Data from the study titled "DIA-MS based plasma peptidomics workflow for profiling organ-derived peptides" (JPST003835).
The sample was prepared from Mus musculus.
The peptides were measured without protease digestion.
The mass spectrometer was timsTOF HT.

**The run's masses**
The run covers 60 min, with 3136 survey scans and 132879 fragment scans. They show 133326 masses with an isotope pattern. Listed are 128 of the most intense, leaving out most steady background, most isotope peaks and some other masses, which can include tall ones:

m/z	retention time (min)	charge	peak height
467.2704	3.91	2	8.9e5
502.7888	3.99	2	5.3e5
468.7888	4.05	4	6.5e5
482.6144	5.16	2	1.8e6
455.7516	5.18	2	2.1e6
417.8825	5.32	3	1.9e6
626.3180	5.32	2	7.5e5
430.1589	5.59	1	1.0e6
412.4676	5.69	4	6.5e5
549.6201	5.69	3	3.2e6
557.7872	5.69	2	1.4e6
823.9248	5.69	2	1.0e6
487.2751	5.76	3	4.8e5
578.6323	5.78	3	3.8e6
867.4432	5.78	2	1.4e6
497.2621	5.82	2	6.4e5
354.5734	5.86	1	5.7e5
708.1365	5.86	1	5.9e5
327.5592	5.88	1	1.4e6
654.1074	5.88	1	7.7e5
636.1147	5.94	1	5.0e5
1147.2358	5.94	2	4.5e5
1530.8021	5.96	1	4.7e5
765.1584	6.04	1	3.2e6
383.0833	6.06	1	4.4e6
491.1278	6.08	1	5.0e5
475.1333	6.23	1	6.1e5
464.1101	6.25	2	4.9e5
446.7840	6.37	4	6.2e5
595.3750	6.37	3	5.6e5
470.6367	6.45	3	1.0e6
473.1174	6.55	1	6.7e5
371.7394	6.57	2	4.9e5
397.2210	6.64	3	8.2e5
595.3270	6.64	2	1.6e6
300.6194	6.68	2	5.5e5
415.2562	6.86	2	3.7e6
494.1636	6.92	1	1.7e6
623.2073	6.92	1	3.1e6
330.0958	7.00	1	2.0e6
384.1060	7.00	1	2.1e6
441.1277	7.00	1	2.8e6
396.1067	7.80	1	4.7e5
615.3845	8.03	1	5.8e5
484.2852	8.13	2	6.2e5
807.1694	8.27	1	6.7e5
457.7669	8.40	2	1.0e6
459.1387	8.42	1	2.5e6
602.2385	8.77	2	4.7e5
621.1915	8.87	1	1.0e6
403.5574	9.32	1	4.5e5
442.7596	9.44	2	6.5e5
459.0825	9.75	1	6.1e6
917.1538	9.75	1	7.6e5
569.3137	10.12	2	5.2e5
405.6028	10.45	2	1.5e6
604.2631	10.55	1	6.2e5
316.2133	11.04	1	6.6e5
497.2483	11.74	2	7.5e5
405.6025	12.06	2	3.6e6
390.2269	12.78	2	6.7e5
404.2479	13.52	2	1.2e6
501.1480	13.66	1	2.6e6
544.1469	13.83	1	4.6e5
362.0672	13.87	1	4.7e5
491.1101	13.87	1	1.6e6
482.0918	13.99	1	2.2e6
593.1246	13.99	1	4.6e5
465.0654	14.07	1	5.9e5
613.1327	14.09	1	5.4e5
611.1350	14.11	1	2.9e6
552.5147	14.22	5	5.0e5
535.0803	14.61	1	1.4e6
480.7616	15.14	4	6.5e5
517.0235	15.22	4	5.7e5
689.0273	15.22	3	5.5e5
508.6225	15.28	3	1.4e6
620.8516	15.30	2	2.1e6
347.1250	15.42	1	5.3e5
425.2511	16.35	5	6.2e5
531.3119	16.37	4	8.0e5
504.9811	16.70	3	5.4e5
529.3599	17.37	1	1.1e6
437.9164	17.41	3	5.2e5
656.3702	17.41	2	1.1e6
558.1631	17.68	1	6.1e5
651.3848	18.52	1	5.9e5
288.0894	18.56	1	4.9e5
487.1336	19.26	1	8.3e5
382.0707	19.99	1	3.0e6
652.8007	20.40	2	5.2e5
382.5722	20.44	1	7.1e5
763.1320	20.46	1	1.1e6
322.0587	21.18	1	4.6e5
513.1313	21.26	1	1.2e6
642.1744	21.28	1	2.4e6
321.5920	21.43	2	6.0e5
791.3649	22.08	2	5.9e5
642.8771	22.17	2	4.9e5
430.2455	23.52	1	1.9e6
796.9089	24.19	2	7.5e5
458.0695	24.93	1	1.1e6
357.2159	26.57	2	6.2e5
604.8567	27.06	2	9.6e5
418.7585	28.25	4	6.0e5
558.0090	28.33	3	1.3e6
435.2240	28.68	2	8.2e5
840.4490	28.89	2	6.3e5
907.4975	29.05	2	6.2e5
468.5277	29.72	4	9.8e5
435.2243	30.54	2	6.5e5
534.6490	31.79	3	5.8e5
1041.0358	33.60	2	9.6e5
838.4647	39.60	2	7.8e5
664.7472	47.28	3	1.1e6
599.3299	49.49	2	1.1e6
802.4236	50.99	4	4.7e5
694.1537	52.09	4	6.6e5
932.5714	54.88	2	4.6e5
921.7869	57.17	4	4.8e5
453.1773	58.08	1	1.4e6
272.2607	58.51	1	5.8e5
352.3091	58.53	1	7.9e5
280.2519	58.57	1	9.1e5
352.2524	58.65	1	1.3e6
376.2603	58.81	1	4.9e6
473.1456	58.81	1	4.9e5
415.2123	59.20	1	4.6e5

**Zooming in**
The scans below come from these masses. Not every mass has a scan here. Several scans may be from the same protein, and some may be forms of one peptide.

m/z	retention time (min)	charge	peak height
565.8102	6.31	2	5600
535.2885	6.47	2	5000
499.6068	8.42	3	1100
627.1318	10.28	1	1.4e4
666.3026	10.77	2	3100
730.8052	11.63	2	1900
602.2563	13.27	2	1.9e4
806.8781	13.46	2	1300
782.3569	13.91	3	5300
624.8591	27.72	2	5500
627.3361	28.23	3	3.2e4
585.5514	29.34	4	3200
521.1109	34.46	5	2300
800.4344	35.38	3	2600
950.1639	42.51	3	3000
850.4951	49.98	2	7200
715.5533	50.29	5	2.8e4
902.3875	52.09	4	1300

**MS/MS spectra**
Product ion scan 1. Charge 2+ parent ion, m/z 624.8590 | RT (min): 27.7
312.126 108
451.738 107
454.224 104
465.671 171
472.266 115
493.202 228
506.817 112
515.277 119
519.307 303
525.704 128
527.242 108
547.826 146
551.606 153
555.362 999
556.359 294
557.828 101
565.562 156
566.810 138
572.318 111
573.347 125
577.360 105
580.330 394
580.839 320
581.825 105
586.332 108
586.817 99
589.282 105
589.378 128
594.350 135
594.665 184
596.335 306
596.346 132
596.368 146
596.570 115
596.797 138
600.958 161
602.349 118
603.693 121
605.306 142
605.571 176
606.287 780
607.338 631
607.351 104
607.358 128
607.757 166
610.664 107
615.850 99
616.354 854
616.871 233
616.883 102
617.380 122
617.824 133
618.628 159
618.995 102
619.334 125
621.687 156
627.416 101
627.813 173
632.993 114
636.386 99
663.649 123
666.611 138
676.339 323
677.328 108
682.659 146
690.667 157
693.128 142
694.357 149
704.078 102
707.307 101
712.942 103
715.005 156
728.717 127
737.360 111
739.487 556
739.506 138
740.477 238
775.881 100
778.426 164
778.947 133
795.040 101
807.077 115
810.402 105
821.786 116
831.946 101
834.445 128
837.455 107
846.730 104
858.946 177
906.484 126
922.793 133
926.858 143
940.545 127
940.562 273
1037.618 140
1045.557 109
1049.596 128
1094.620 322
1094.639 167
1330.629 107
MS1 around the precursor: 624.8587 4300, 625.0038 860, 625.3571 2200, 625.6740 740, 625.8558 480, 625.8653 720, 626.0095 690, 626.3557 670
Hits:
1) GPGPSNLAPRVLA - near certain, 99%
From: Alanine--glyoxylate aminotransferase (Agxt, O35423)
Peaks accounted for:
493.202 b6-NH3
515.277 b11-NH3^2
519.307 y10^2
547.826 y11^2
555.362 y5
580.330 b12^2
596.346 y12^2
605.306 b7-H2O
606.287 b7-NH3
615.850 precursor-H2O^2
616.354 precursor-NH3^2
676.339 b8-H2O
677.328 b8-NH3
694.357 b8
739.487 y7
940.562 y9
1037.618 y10
1094.639 y11

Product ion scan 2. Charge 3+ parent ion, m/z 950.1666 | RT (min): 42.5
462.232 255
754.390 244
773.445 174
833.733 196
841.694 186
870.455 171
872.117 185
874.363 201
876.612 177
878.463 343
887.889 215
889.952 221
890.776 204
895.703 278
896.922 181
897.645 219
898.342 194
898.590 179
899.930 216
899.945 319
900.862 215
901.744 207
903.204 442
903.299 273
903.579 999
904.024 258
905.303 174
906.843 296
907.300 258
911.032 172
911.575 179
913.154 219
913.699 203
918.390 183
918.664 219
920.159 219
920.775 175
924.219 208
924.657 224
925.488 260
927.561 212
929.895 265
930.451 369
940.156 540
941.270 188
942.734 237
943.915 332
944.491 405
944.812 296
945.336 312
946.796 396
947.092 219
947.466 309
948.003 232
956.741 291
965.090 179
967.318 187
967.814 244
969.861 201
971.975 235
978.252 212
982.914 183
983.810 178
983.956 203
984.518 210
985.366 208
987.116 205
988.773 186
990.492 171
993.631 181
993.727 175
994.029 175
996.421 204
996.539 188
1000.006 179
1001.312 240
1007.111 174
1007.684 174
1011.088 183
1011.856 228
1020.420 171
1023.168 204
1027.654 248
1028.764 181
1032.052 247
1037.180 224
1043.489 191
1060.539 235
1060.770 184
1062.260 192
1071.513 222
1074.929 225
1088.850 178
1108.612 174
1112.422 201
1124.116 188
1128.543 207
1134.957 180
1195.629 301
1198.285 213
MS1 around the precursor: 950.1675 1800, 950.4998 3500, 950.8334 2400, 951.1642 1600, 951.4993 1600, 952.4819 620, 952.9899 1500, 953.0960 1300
Hits: unassigned

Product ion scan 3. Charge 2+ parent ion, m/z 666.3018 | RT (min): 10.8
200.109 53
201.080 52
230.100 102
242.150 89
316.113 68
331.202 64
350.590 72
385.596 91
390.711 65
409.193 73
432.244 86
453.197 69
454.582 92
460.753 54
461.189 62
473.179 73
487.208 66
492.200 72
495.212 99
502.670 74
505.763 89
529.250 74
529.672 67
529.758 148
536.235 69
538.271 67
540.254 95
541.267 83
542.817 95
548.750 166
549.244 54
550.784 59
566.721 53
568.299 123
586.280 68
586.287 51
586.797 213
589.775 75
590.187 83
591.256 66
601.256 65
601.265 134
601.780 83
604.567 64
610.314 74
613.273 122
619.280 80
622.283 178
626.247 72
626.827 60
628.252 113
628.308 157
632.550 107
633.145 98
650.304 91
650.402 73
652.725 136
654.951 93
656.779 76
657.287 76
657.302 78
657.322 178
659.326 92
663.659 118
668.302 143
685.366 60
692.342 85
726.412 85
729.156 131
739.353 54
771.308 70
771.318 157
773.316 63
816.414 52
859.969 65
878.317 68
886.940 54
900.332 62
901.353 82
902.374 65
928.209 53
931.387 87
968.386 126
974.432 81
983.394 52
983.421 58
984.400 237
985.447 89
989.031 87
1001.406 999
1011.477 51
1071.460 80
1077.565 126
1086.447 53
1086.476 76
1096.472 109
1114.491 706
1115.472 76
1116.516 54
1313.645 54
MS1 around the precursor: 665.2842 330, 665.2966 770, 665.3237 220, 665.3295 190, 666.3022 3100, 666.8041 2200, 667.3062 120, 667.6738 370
Hits:
1) KGPEEDDETIQA - very likely, 90%
From: Evolutionarily conserved signaling intermediate in Toll pathway, mitochondrial (Ecsit, Q9QZH6)
Peaks accounted for:
331.202 y3
432.244 y4
492.200 b9-H2O^2
541.267 b5
548.750 b10-H2O^2
549.244 b10-NH3^2
613.273 b11-NH3^2
657.302 precursor-H2O^2
771.318 b7
773.316 y7-H2O
902.374 y8-H2O
983.394 b9-H2O
1001.406 b9
1096.472 b10-H2O
1114.491 b10

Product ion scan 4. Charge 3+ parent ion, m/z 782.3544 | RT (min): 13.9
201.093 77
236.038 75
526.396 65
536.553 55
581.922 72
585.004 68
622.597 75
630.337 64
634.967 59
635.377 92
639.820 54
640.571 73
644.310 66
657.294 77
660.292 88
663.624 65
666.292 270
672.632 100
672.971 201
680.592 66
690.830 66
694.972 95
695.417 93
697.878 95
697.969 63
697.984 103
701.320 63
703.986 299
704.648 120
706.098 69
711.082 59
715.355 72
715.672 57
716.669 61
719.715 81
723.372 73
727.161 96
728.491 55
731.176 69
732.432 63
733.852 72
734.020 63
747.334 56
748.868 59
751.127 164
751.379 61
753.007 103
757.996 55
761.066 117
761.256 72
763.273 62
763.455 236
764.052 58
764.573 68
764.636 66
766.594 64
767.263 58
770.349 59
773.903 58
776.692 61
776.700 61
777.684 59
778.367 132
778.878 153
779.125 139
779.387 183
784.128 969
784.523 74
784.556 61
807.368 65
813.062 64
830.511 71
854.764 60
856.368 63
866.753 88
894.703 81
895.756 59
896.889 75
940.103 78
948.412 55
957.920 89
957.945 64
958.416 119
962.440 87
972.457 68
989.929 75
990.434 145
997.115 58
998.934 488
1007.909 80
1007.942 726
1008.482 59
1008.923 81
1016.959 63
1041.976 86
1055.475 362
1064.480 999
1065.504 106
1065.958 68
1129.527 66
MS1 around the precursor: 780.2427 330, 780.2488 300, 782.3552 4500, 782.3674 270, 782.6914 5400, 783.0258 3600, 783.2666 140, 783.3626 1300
Hits:
1) EGQSPPHSPPKGPEEDDETIQA - toss-up, 60%
From: Evolutionarily conserved signaling intermediate in Toll pathway, mitochondrial (Ecsit, Q9QZH6), if the peptide is right
Peaks accounted for:
639.820 b13-H2O^2
657.294 y12-H2O^2
666.292 y12^2
776.692 precursor-NH3^3
948.412 b18-H2O^2
972.457 y18^2
998.934 b19-H2O^2
1007.942 b19^2
1055.475 b20-H2O^2
1064.480 b20^2

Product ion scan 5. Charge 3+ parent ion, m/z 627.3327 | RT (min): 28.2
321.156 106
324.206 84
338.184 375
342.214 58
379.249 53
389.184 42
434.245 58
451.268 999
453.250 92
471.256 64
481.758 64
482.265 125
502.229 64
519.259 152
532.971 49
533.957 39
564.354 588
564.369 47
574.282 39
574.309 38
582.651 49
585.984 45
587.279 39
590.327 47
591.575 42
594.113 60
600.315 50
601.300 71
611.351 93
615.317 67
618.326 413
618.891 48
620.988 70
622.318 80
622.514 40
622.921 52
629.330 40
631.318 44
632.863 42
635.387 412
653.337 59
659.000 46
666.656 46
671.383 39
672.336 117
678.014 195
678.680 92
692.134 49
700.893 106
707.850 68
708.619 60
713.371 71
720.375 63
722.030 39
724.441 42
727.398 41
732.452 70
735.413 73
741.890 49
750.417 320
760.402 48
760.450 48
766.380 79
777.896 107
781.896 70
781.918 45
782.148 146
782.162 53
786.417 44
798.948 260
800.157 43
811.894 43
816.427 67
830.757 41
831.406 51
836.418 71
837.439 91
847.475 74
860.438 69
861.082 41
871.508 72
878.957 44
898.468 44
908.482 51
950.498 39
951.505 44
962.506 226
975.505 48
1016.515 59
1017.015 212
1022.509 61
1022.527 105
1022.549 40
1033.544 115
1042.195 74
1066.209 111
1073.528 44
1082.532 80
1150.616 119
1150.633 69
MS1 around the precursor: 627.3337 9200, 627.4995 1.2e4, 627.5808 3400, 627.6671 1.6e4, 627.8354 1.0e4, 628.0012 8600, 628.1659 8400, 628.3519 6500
Hits:
1) YVQELPLETDGALRYL - toss-up, 60%
From: von Willebrand factor A domain-containing protein 5A (Vwa5a, Q99KC8), if the peptide is right
Peaks accounted for:
434.245 y3-NH3
451.268 y3
502.229 b4-H2O
519.259 y9^2
564.354 y4
615.317 b5-H2O
635.387 y5
908.482 y8
1150.616 y10

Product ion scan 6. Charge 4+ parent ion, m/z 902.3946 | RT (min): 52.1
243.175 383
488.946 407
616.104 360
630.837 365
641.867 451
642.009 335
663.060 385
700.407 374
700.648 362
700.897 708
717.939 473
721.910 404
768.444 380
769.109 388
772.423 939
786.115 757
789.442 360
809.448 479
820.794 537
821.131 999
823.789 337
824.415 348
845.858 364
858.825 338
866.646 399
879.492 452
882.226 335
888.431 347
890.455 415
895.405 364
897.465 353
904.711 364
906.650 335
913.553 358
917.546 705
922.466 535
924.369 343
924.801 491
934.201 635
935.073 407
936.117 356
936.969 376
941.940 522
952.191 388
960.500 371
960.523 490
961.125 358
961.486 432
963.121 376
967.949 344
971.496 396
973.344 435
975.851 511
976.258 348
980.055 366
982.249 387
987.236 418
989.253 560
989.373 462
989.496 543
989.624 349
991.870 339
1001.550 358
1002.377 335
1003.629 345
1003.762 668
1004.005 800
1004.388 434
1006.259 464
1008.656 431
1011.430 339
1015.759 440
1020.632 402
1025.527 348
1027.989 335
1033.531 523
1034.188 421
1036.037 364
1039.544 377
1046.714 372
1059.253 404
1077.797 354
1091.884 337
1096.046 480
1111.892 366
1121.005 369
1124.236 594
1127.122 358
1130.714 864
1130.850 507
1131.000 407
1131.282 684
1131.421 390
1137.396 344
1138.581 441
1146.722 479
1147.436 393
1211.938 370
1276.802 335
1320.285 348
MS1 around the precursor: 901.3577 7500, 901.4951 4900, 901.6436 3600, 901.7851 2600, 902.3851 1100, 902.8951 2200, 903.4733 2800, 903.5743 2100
Hits: no confident match

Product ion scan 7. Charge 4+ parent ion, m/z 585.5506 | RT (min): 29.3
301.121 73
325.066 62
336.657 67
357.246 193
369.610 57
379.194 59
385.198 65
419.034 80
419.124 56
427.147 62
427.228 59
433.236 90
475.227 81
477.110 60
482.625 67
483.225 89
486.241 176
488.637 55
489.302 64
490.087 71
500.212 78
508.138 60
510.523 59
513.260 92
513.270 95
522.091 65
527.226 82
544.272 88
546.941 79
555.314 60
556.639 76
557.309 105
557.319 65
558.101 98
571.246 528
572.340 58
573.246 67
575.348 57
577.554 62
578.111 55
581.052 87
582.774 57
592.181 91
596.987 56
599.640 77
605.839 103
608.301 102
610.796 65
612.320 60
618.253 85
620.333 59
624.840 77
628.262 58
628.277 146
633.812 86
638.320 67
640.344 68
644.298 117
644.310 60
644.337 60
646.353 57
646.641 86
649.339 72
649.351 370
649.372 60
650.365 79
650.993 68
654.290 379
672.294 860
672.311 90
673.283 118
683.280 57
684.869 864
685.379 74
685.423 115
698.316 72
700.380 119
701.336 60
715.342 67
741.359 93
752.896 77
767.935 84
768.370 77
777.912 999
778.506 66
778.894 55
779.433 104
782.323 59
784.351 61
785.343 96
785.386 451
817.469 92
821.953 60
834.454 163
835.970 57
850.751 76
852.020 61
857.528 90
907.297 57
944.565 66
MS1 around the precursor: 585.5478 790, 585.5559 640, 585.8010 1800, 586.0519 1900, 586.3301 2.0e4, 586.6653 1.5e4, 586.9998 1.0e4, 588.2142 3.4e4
Hits:
1) [Acetyl]-ADRDATLWASHEKMLSQPLK - near certain, 99%
From: Serine hydroxymethyltransferase, cytosolic (Shmt1, P50431)
Peaks accounted for:
336.657 b6^2
357.246 y3
433.236 y11^3
486.241 b8^2
500.212 b4
555.314 y5-NH3
556.639 y14^3
571.246 b5
572.340 y5
581.052 precursor-H2O^4
605.839 y10^2
640.344 y11-H2O^2
644.298 a6
649.351 y11^2
654.290 b6-H2O
672.294 b6
684.869 y12^2
685.423 y6
698.316 b12^2
777.912 y13^2
785.386 b7
834.454 y14^2
944.565 y8

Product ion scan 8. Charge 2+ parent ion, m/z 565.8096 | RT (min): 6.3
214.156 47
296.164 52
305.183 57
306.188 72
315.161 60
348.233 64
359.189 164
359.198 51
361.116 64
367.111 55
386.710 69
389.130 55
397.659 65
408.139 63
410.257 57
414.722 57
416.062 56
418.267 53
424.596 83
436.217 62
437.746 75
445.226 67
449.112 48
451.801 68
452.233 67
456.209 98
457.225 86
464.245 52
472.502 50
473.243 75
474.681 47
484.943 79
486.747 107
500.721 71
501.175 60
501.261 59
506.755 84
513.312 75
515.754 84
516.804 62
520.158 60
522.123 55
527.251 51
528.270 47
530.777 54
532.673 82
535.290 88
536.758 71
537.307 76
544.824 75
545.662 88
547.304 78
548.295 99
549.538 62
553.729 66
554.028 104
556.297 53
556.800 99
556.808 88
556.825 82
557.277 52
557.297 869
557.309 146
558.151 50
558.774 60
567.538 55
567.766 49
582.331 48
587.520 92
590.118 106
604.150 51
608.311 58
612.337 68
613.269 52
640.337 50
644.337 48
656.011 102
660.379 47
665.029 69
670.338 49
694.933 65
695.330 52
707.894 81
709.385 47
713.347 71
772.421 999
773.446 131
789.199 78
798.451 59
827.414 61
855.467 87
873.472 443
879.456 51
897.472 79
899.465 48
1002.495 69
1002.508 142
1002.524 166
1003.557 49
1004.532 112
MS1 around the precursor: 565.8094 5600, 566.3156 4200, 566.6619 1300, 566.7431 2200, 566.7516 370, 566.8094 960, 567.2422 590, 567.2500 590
Hits:
1) KETPQEIASK - near certain, 99%
From: Sorbitol dehydrogenase (Sord, Q64442)
Peaks accounted for:
305.183 y3
359.189 b3
386.710 y7^2
418.267 y4
456.209 int. ETPQ
547.304 y5
556.800 precursor-H2O^2
557.297 precursor-NH3^2
695.330 b6-H2O
713.347 b6
772.421 y7
855.467 y8-H2O
873.472 y8
879.456 b8-H2O
897.472 b8
1002.508 y9

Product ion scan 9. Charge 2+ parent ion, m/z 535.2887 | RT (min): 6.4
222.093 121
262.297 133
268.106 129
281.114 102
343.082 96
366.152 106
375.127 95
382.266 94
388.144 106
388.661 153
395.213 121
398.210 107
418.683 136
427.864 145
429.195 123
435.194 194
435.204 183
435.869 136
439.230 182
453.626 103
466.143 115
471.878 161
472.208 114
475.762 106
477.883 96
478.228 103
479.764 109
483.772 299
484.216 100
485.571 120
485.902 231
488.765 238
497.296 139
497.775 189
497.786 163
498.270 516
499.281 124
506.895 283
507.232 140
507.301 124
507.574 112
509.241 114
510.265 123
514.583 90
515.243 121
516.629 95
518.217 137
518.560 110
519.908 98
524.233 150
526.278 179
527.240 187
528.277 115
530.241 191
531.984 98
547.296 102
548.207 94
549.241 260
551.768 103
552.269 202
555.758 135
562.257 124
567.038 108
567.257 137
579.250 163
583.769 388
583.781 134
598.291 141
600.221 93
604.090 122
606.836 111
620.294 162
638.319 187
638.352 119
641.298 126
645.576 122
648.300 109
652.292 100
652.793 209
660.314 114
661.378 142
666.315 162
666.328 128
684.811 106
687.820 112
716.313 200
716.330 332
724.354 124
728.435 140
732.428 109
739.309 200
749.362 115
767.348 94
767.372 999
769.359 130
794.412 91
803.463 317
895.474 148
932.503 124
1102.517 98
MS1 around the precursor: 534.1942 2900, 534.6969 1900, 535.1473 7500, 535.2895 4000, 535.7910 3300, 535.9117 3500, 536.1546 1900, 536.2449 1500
Hits:
1) HEAAGTVTKVG - near certain, 99%
From: Sorbitol dehydrogenase (Sord, Q64442)
Peaks accounted for:
439.230 b9-H2O^2
488.765 b10-H2O^2
497.775 b10^2
526.278 precursor-H2O^2
549.241 b6-H2O
567.257 b6
648.300 b7-H2O
661.378 y7
666.315 b7
732.428 y8
749.362 b8-H2O
767.372 b8
803.463 y9
895.474 b9
932.503 y10

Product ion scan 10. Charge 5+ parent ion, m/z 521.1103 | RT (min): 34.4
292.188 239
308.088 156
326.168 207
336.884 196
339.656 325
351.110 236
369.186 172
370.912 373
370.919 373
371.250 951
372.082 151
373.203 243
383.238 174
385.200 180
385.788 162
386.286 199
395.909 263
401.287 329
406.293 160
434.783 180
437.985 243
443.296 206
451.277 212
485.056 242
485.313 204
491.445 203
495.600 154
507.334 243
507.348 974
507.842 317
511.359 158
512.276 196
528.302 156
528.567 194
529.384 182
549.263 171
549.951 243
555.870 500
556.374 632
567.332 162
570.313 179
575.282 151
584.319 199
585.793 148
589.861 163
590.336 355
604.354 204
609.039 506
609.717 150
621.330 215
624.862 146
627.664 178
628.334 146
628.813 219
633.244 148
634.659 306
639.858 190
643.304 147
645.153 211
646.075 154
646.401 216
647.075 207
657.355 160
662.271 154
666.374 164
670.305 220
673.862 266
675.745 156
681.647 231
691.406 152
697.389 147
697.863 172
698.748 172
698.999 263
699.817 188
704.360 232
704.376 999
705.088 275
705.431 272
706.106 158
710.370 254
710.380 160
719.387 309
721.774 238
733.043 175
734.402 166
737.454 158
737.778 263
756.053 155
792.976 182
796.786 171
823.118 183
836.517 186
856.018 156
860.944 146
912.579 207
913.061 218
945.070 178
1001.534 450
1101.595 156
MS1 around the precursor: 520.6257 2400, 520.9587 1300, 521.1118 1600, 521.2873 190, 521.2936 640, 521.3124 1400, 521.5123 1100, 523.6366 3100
Hits:
1) SLKGVVENM[Oxidation]MLIKEKVKEKLRL - long shot, 15%
2) SLKGVVENMM[Oxidation]LIKEKVKEKLRL - long shot, 10%
Positional isomers that this scan does not fully resolve.
From: Putative aspartate aminotransferase, cytoplasmic 2 (Got1l1, Q7TSV6), if the peptide is right
Peaks accounted for, taking the likeliest candidate:
401.287 y3
434.783 y7-NH3^2
443.296 y7^2
485.313 b5
507.348 y8^2
529.384 y4
657.355 b12-H2O^2
913.061 y15-CH4SO^2
945.070 y15^2

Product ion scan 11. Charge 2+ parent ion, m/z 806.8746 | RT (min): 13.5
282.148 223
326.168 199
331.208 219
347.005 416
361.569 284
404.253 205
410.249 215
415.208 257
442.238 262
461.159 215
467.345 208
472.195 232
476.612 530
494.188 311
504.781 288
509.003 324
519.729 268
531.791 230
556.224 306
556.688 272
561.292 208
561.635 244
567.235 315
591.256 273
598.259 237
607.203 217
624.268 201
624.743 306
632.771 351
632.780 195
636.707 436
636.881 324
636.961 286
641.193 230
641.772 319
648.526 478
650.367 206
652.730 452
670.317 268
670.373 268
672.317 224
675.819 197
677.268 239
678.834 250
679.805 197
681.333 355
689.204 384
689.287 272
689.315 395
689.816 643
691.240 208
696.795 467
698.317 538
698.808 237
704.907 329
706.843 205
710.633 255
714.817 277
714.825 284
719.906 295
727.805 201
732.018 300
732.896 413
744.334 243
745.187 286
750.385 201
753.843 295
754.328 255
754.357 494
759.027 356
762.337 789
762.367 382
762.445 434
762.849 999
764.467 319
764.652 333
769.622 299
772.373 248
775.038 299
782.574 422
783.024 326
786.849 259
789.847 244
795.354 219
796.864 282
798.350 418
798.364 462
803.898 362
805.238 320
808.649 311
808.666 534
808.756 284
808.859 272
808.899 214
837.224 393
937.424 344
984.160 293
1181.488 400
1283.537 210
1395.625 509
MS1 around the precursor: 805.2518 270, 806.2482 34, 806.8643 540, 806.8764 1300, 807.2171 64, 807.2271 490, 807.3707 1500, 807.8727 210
Hits:
1) SPPKGPEEDDETIQA - near certain, 99%
From: Evolutionarily conserved signaling intermediate in Toll pathway, mitochondrial (Ecsit, Q9QZH6)
Peaks accounted for:
282.148 b3
561.292 y5
591.256 b11^2
632.771 b12-H2O^2
641.772 b12^2
689.315 b13-H2O^2
689.816 b13-NH3^2
698.317 b13^2
714.825 y13^2
753.843 b14-NH3^2
754.357 y14-H2O^2
762.337 b14^2
798.364 precursor-NH3^2
937.424 b9
1181.488 b11
1395.625 b13

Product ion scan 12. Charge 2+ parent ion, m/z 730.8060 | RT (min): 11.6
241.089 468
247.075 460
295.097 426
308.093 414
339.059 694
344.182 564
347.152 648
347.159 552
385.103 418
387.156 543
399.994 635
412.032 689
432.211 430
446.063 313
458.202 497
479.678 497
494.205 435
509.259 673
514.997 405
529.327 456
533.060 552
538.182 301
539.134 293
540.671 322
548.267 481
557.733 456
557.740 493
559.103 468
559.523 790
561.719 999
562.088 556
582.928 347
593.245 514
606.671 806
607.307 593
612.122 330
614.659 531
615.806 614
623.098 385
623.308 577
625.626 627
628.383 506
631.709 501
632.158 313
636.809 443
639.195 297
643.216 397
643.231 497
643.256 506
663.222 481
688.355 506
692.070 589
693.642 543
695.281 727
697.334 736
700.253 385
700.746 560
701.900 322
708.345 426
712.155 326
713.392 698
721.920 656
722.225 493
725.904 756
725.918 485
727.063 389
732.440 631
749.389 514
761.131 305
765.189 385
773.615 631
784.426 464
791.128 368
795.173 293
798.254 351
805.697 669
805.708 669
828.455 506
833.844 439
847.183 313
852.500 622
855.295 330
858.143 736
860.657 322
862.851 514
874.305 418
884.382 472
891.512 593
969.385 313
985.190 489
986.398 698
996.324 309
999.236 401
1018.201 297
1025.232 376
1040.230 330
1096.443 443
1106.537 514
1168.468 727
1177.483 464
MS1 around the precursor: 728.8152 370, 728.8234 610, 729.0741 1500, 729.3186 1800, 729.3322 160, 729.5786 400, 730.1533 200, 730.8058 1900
Hits: no peptide assigned

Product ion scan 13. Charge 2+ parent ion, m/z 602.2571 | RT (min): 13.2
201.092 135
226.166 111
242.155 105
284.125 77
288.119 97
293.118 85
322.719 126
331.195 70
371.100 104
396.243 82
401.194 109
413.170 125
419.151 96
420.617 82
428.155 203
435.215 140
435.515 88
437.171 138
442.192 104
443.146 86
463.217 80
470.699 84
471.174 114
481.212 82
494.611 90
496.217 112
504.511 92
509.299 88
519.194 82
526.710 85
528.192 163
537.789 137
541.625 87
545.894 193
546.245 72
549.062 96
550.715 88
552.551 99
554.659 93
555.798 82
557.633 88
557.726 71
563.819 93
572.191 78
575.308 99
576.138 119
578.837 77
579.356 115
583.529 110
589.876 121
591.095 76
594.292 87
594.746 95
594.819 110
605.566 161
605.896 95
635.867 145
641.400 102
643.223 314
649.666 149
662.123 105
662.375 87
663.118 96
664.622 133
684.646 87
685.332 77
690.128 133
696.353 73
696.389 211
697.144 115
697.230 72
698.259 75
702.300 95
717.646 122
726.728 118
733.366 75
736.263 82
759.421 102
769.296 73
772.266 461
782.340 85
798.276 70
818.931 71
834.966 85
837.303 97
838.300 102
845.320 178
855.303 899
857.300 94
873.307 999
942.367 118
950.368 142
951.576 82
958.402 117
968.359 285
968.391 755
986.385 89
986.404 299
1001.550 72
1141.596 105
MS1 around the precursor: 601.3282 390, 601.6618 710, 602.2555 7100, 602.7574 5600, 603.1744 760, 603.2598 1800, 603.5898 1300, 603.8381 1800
Against scan 3, this peptide measures about 128.09 Da lighter. Shared peaks include scan 3's y3. Moved by the same mass: that scan's b5 to 413.170 (b4 here), b7 to 643.223 (b6 here), b9 to 873.307 (b8 here), b10 to 986.404 (b9 here).
Hits:
1) GPEEDDETIQA - near certain, 99%
From: Evolutionarily conserved signaling intermediate in Toll pathway, mitochondrial (Ecsit, Q9QZH6)
Peaks accounted for:
284.125 b3
331.195 y3
413.170 b4
471.174 int. PEED
528.192 b5
643.223 b6
772.266 b7
845.320 a8
855.303 b8-H2O
873.307 b8
958.402 a9
968.391 b9-H2O
986.404 b9

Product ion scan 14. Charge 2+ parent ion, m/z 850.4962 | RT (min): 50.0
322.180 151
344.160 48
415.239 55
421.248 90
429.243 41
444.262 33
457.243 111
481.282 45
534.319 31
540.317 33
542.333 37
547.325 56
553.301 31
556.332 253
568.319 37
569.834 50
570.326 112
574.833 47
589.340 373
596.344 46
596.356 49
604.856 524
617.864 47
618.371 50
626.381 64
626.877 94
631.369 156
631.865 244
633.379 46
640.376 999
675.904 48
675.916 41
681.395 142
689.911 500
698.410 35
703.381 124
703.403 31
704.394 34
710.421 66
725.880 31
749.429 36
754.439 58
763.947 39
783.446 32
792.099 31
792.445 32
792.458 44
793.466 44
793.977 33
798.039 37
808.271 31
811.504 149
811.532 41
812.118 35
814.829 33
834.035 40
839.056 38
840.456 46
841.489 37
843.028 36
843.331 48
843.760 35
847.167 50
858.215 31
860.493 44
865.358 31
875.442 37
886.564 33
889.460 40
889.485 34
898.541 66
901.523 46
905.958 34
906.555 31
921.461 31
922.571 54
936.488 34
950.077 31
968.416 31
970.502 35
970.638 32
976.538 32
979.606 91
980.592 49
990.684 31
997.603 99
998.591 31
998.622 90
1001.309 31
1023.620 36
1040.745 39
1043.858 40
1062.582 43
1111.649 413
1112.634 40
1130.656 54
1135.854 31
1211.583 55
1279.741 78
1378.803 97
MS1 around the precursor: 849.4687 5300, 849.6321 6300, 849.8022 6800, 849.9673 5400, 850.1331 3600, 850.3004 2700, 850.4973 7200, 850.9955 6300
Hits:
1) AANSLLKLSVNPAVFGV - near certain, 99%
From: von Willebrand factor A domain-containing protein 5A (Vwa5a, Q99KC8)
Peaks accounted for:
322.180 y3
344.160 b4
415.239 int. PAVF
421.248 y4
457.243 b5
542.333 a6
547.325 b11-H2O^2
553.301 b6-NH3
556.332 b11^2
570.326 b6
589.340 y6
596.344 b12-NH3^2
604.856 b12^2
631.369 b13-H2O^2
631.865 b13-NH3^2
640.376 b13^2
681.395 b7-NH3
689.911 b14^2
698.410 b7
703.381 y7
754.439 b15-H2O^2
783.446 b16-NH3^2
811.504 b8
841.489 precursor-H2O^2
889.485 y9
898.541 b9
979.606 b10-H2O
980.592 b10-NH3
997.603 b10
1111.649 b11
1112.634 y11-H2O
1130.656 y11
1279.741 b13
1378.803 b14

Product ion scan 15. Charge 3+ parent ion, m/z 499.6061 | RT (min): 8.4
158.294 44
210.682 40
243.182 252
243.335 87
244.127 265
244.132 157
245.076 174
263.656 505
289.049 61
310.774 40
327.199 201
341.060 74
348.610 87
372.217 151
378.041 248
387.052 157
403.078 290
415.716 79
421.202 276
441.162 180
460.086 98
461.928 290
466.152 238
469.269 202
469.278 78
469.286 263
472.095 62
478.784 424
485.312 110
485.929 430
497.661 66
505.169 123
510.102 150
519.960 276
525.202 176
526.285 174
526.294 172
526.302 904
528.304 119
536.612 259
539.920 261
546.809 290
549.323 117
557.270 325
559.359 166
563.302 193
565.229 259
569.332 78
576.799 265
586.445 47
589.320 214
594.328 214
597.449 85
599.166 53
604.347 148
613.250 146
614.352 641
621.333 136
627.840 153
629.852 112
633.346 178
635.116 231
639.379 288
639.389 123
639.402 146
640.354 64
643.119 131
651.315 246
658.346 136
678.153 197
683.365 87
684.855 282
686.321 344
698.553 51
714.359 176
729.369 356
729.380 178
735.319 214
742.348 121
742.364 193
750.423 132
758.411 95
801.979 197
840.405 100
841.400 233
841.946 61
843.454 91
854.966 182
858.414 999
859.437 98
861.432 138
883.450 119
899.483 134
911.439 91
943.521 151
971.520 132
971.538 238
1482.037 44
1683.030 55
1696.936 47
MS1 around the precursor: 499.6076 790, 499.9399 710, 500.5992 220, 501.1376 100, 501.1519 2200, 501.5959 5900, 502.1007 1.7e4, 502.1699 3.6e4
Hits:
1) KKEVEDELGPKPQ - near certain, 99%
From: Lon protease homolog, mitochondrial (Lonp1, Q8CGK3)
Peaks accounted for:
244.127 y2
263.656 y5^2
372.217 y3
421.202 b7-NH3^2
469.278 y4
485.312 b4
526.302 y5
563.302 b10^2
614.352 b5
639.379 y6
684.855 y12^2
729.380 b6
750.423 y7-H2O
840.405 b7-H2O
841.400 b7-NH3
858.414 b7
883.450 y8
971.520 b8

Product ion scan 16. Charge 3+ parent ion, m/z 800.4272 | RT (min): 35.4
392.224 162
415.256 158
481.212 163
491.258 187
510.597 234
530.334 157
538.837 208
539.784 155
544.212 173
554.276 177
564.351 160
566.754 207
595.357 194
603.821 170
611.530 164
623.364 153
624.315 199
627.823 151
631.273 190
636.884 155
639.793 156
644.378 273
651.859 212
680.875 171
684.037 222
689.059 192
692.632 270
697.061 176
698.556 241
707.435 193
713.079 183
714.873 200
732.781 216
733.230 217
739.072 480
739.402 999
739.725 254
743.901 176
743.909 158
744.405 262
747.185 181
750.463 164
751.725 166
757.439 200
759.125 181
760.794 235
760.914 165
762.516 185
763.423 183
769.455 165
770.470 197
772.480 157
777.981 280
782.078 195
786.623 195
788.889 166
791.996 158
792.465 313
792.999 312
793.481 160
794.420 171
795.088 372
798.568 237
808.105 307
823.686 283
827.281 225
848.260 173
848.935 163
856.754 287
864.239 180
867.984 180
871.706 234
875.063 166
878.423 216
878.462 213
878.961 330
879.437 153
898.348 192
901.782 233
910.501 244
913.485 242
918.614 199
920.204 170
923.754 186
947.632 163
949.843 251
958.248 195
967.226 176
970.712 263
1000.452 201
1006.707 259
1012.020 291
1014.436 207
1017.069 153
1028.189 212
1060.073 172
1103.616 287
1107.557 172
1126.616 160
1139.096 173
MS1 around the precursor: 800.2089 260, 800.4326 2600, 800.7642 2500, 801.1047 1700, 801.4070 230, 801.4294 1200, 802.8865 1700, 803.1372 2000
Hits:
1) [Acetyl]-AAPAKGENLSLVVHGPGDIRLEN - toss-up, 60%
From: Sorbitol dehydrogenase (Sord, Q64442), if the peptide is right
Peaks accounted for:
491.258 b10^2
554.276 y10^2
603.821 y11^2
644.378 y5
739.072 y21^3
739.402 y21^3 13C
743.901 b15^2
744.405 y14-H2O^2
794.420 precursor-H2O^3
878.462 b18^2
878.961 b18^2 13C
913.485 y8
1107.557 y10

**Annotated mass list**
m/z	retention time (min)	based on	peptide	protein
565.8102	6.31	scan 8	KETPQEIASK	Sord
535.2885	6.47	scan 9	HEAAGTVTKVG	Sord
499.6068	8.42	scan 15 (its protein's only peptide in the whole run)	KKEVEDELGPKPQ	Lonp1 (rests on one peptide)
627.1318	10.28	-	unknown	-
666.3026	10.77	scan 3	KGPEEDDETIQA	Ecsit
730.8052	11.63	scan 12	unknown	-
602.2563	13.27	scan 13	GPEEDDETIQA	Ecsit
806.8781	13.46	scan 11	SPPKGPEEDDETIQA	Ecsit
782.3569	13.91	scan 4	EGQSPPHSPPKGPEEDDETIQA (uncertain)	Ecsit, if the peptide is right
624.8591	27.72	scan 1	GPGPSNLAPRVLA	Agxt
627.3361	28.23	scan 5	YVQELPLETDGALRYL (uncertain)	Vwa5a, if the peptide is right
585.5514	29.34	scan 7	[Acetyl]-ADRDATLWASHEKMLSQPLK	Shmt1
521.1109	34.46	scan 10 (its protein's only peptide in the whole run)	SLKGVVENM[Oxidation]MLIKEKVKEKLRL (only a guess)	Got1l1, if the peptide is right (rests on one peptide)
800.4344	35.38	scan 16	[Acetyl]-AAPAKGENLSLVVHGPGDIRLEN (uncertain)	Sord, if the peptide is right
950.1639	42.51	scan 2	unknown	-
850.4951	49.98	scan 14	AANSLLKLSVNPAVFGV	Vwa5a
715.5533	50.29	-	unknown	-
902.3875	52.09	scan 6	unknown	-

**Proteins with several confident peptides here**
- Scans 3, 11 and 13: 3 peptides of Evolutionarily conserved signaling intermediate in Toll pathway, mitochondrial (Ecsit, Q9QZH6). These scans cover residues 414-428 of its 435 residues. Scan 4 may belong here too.
- Scans 8 and 9: 2 peptides of Sorbitol dehydrogenase (Sord, Q64442). These scans cover residues 70-80 and 226-235 of its 357 residues. Scan 16 may belong here too.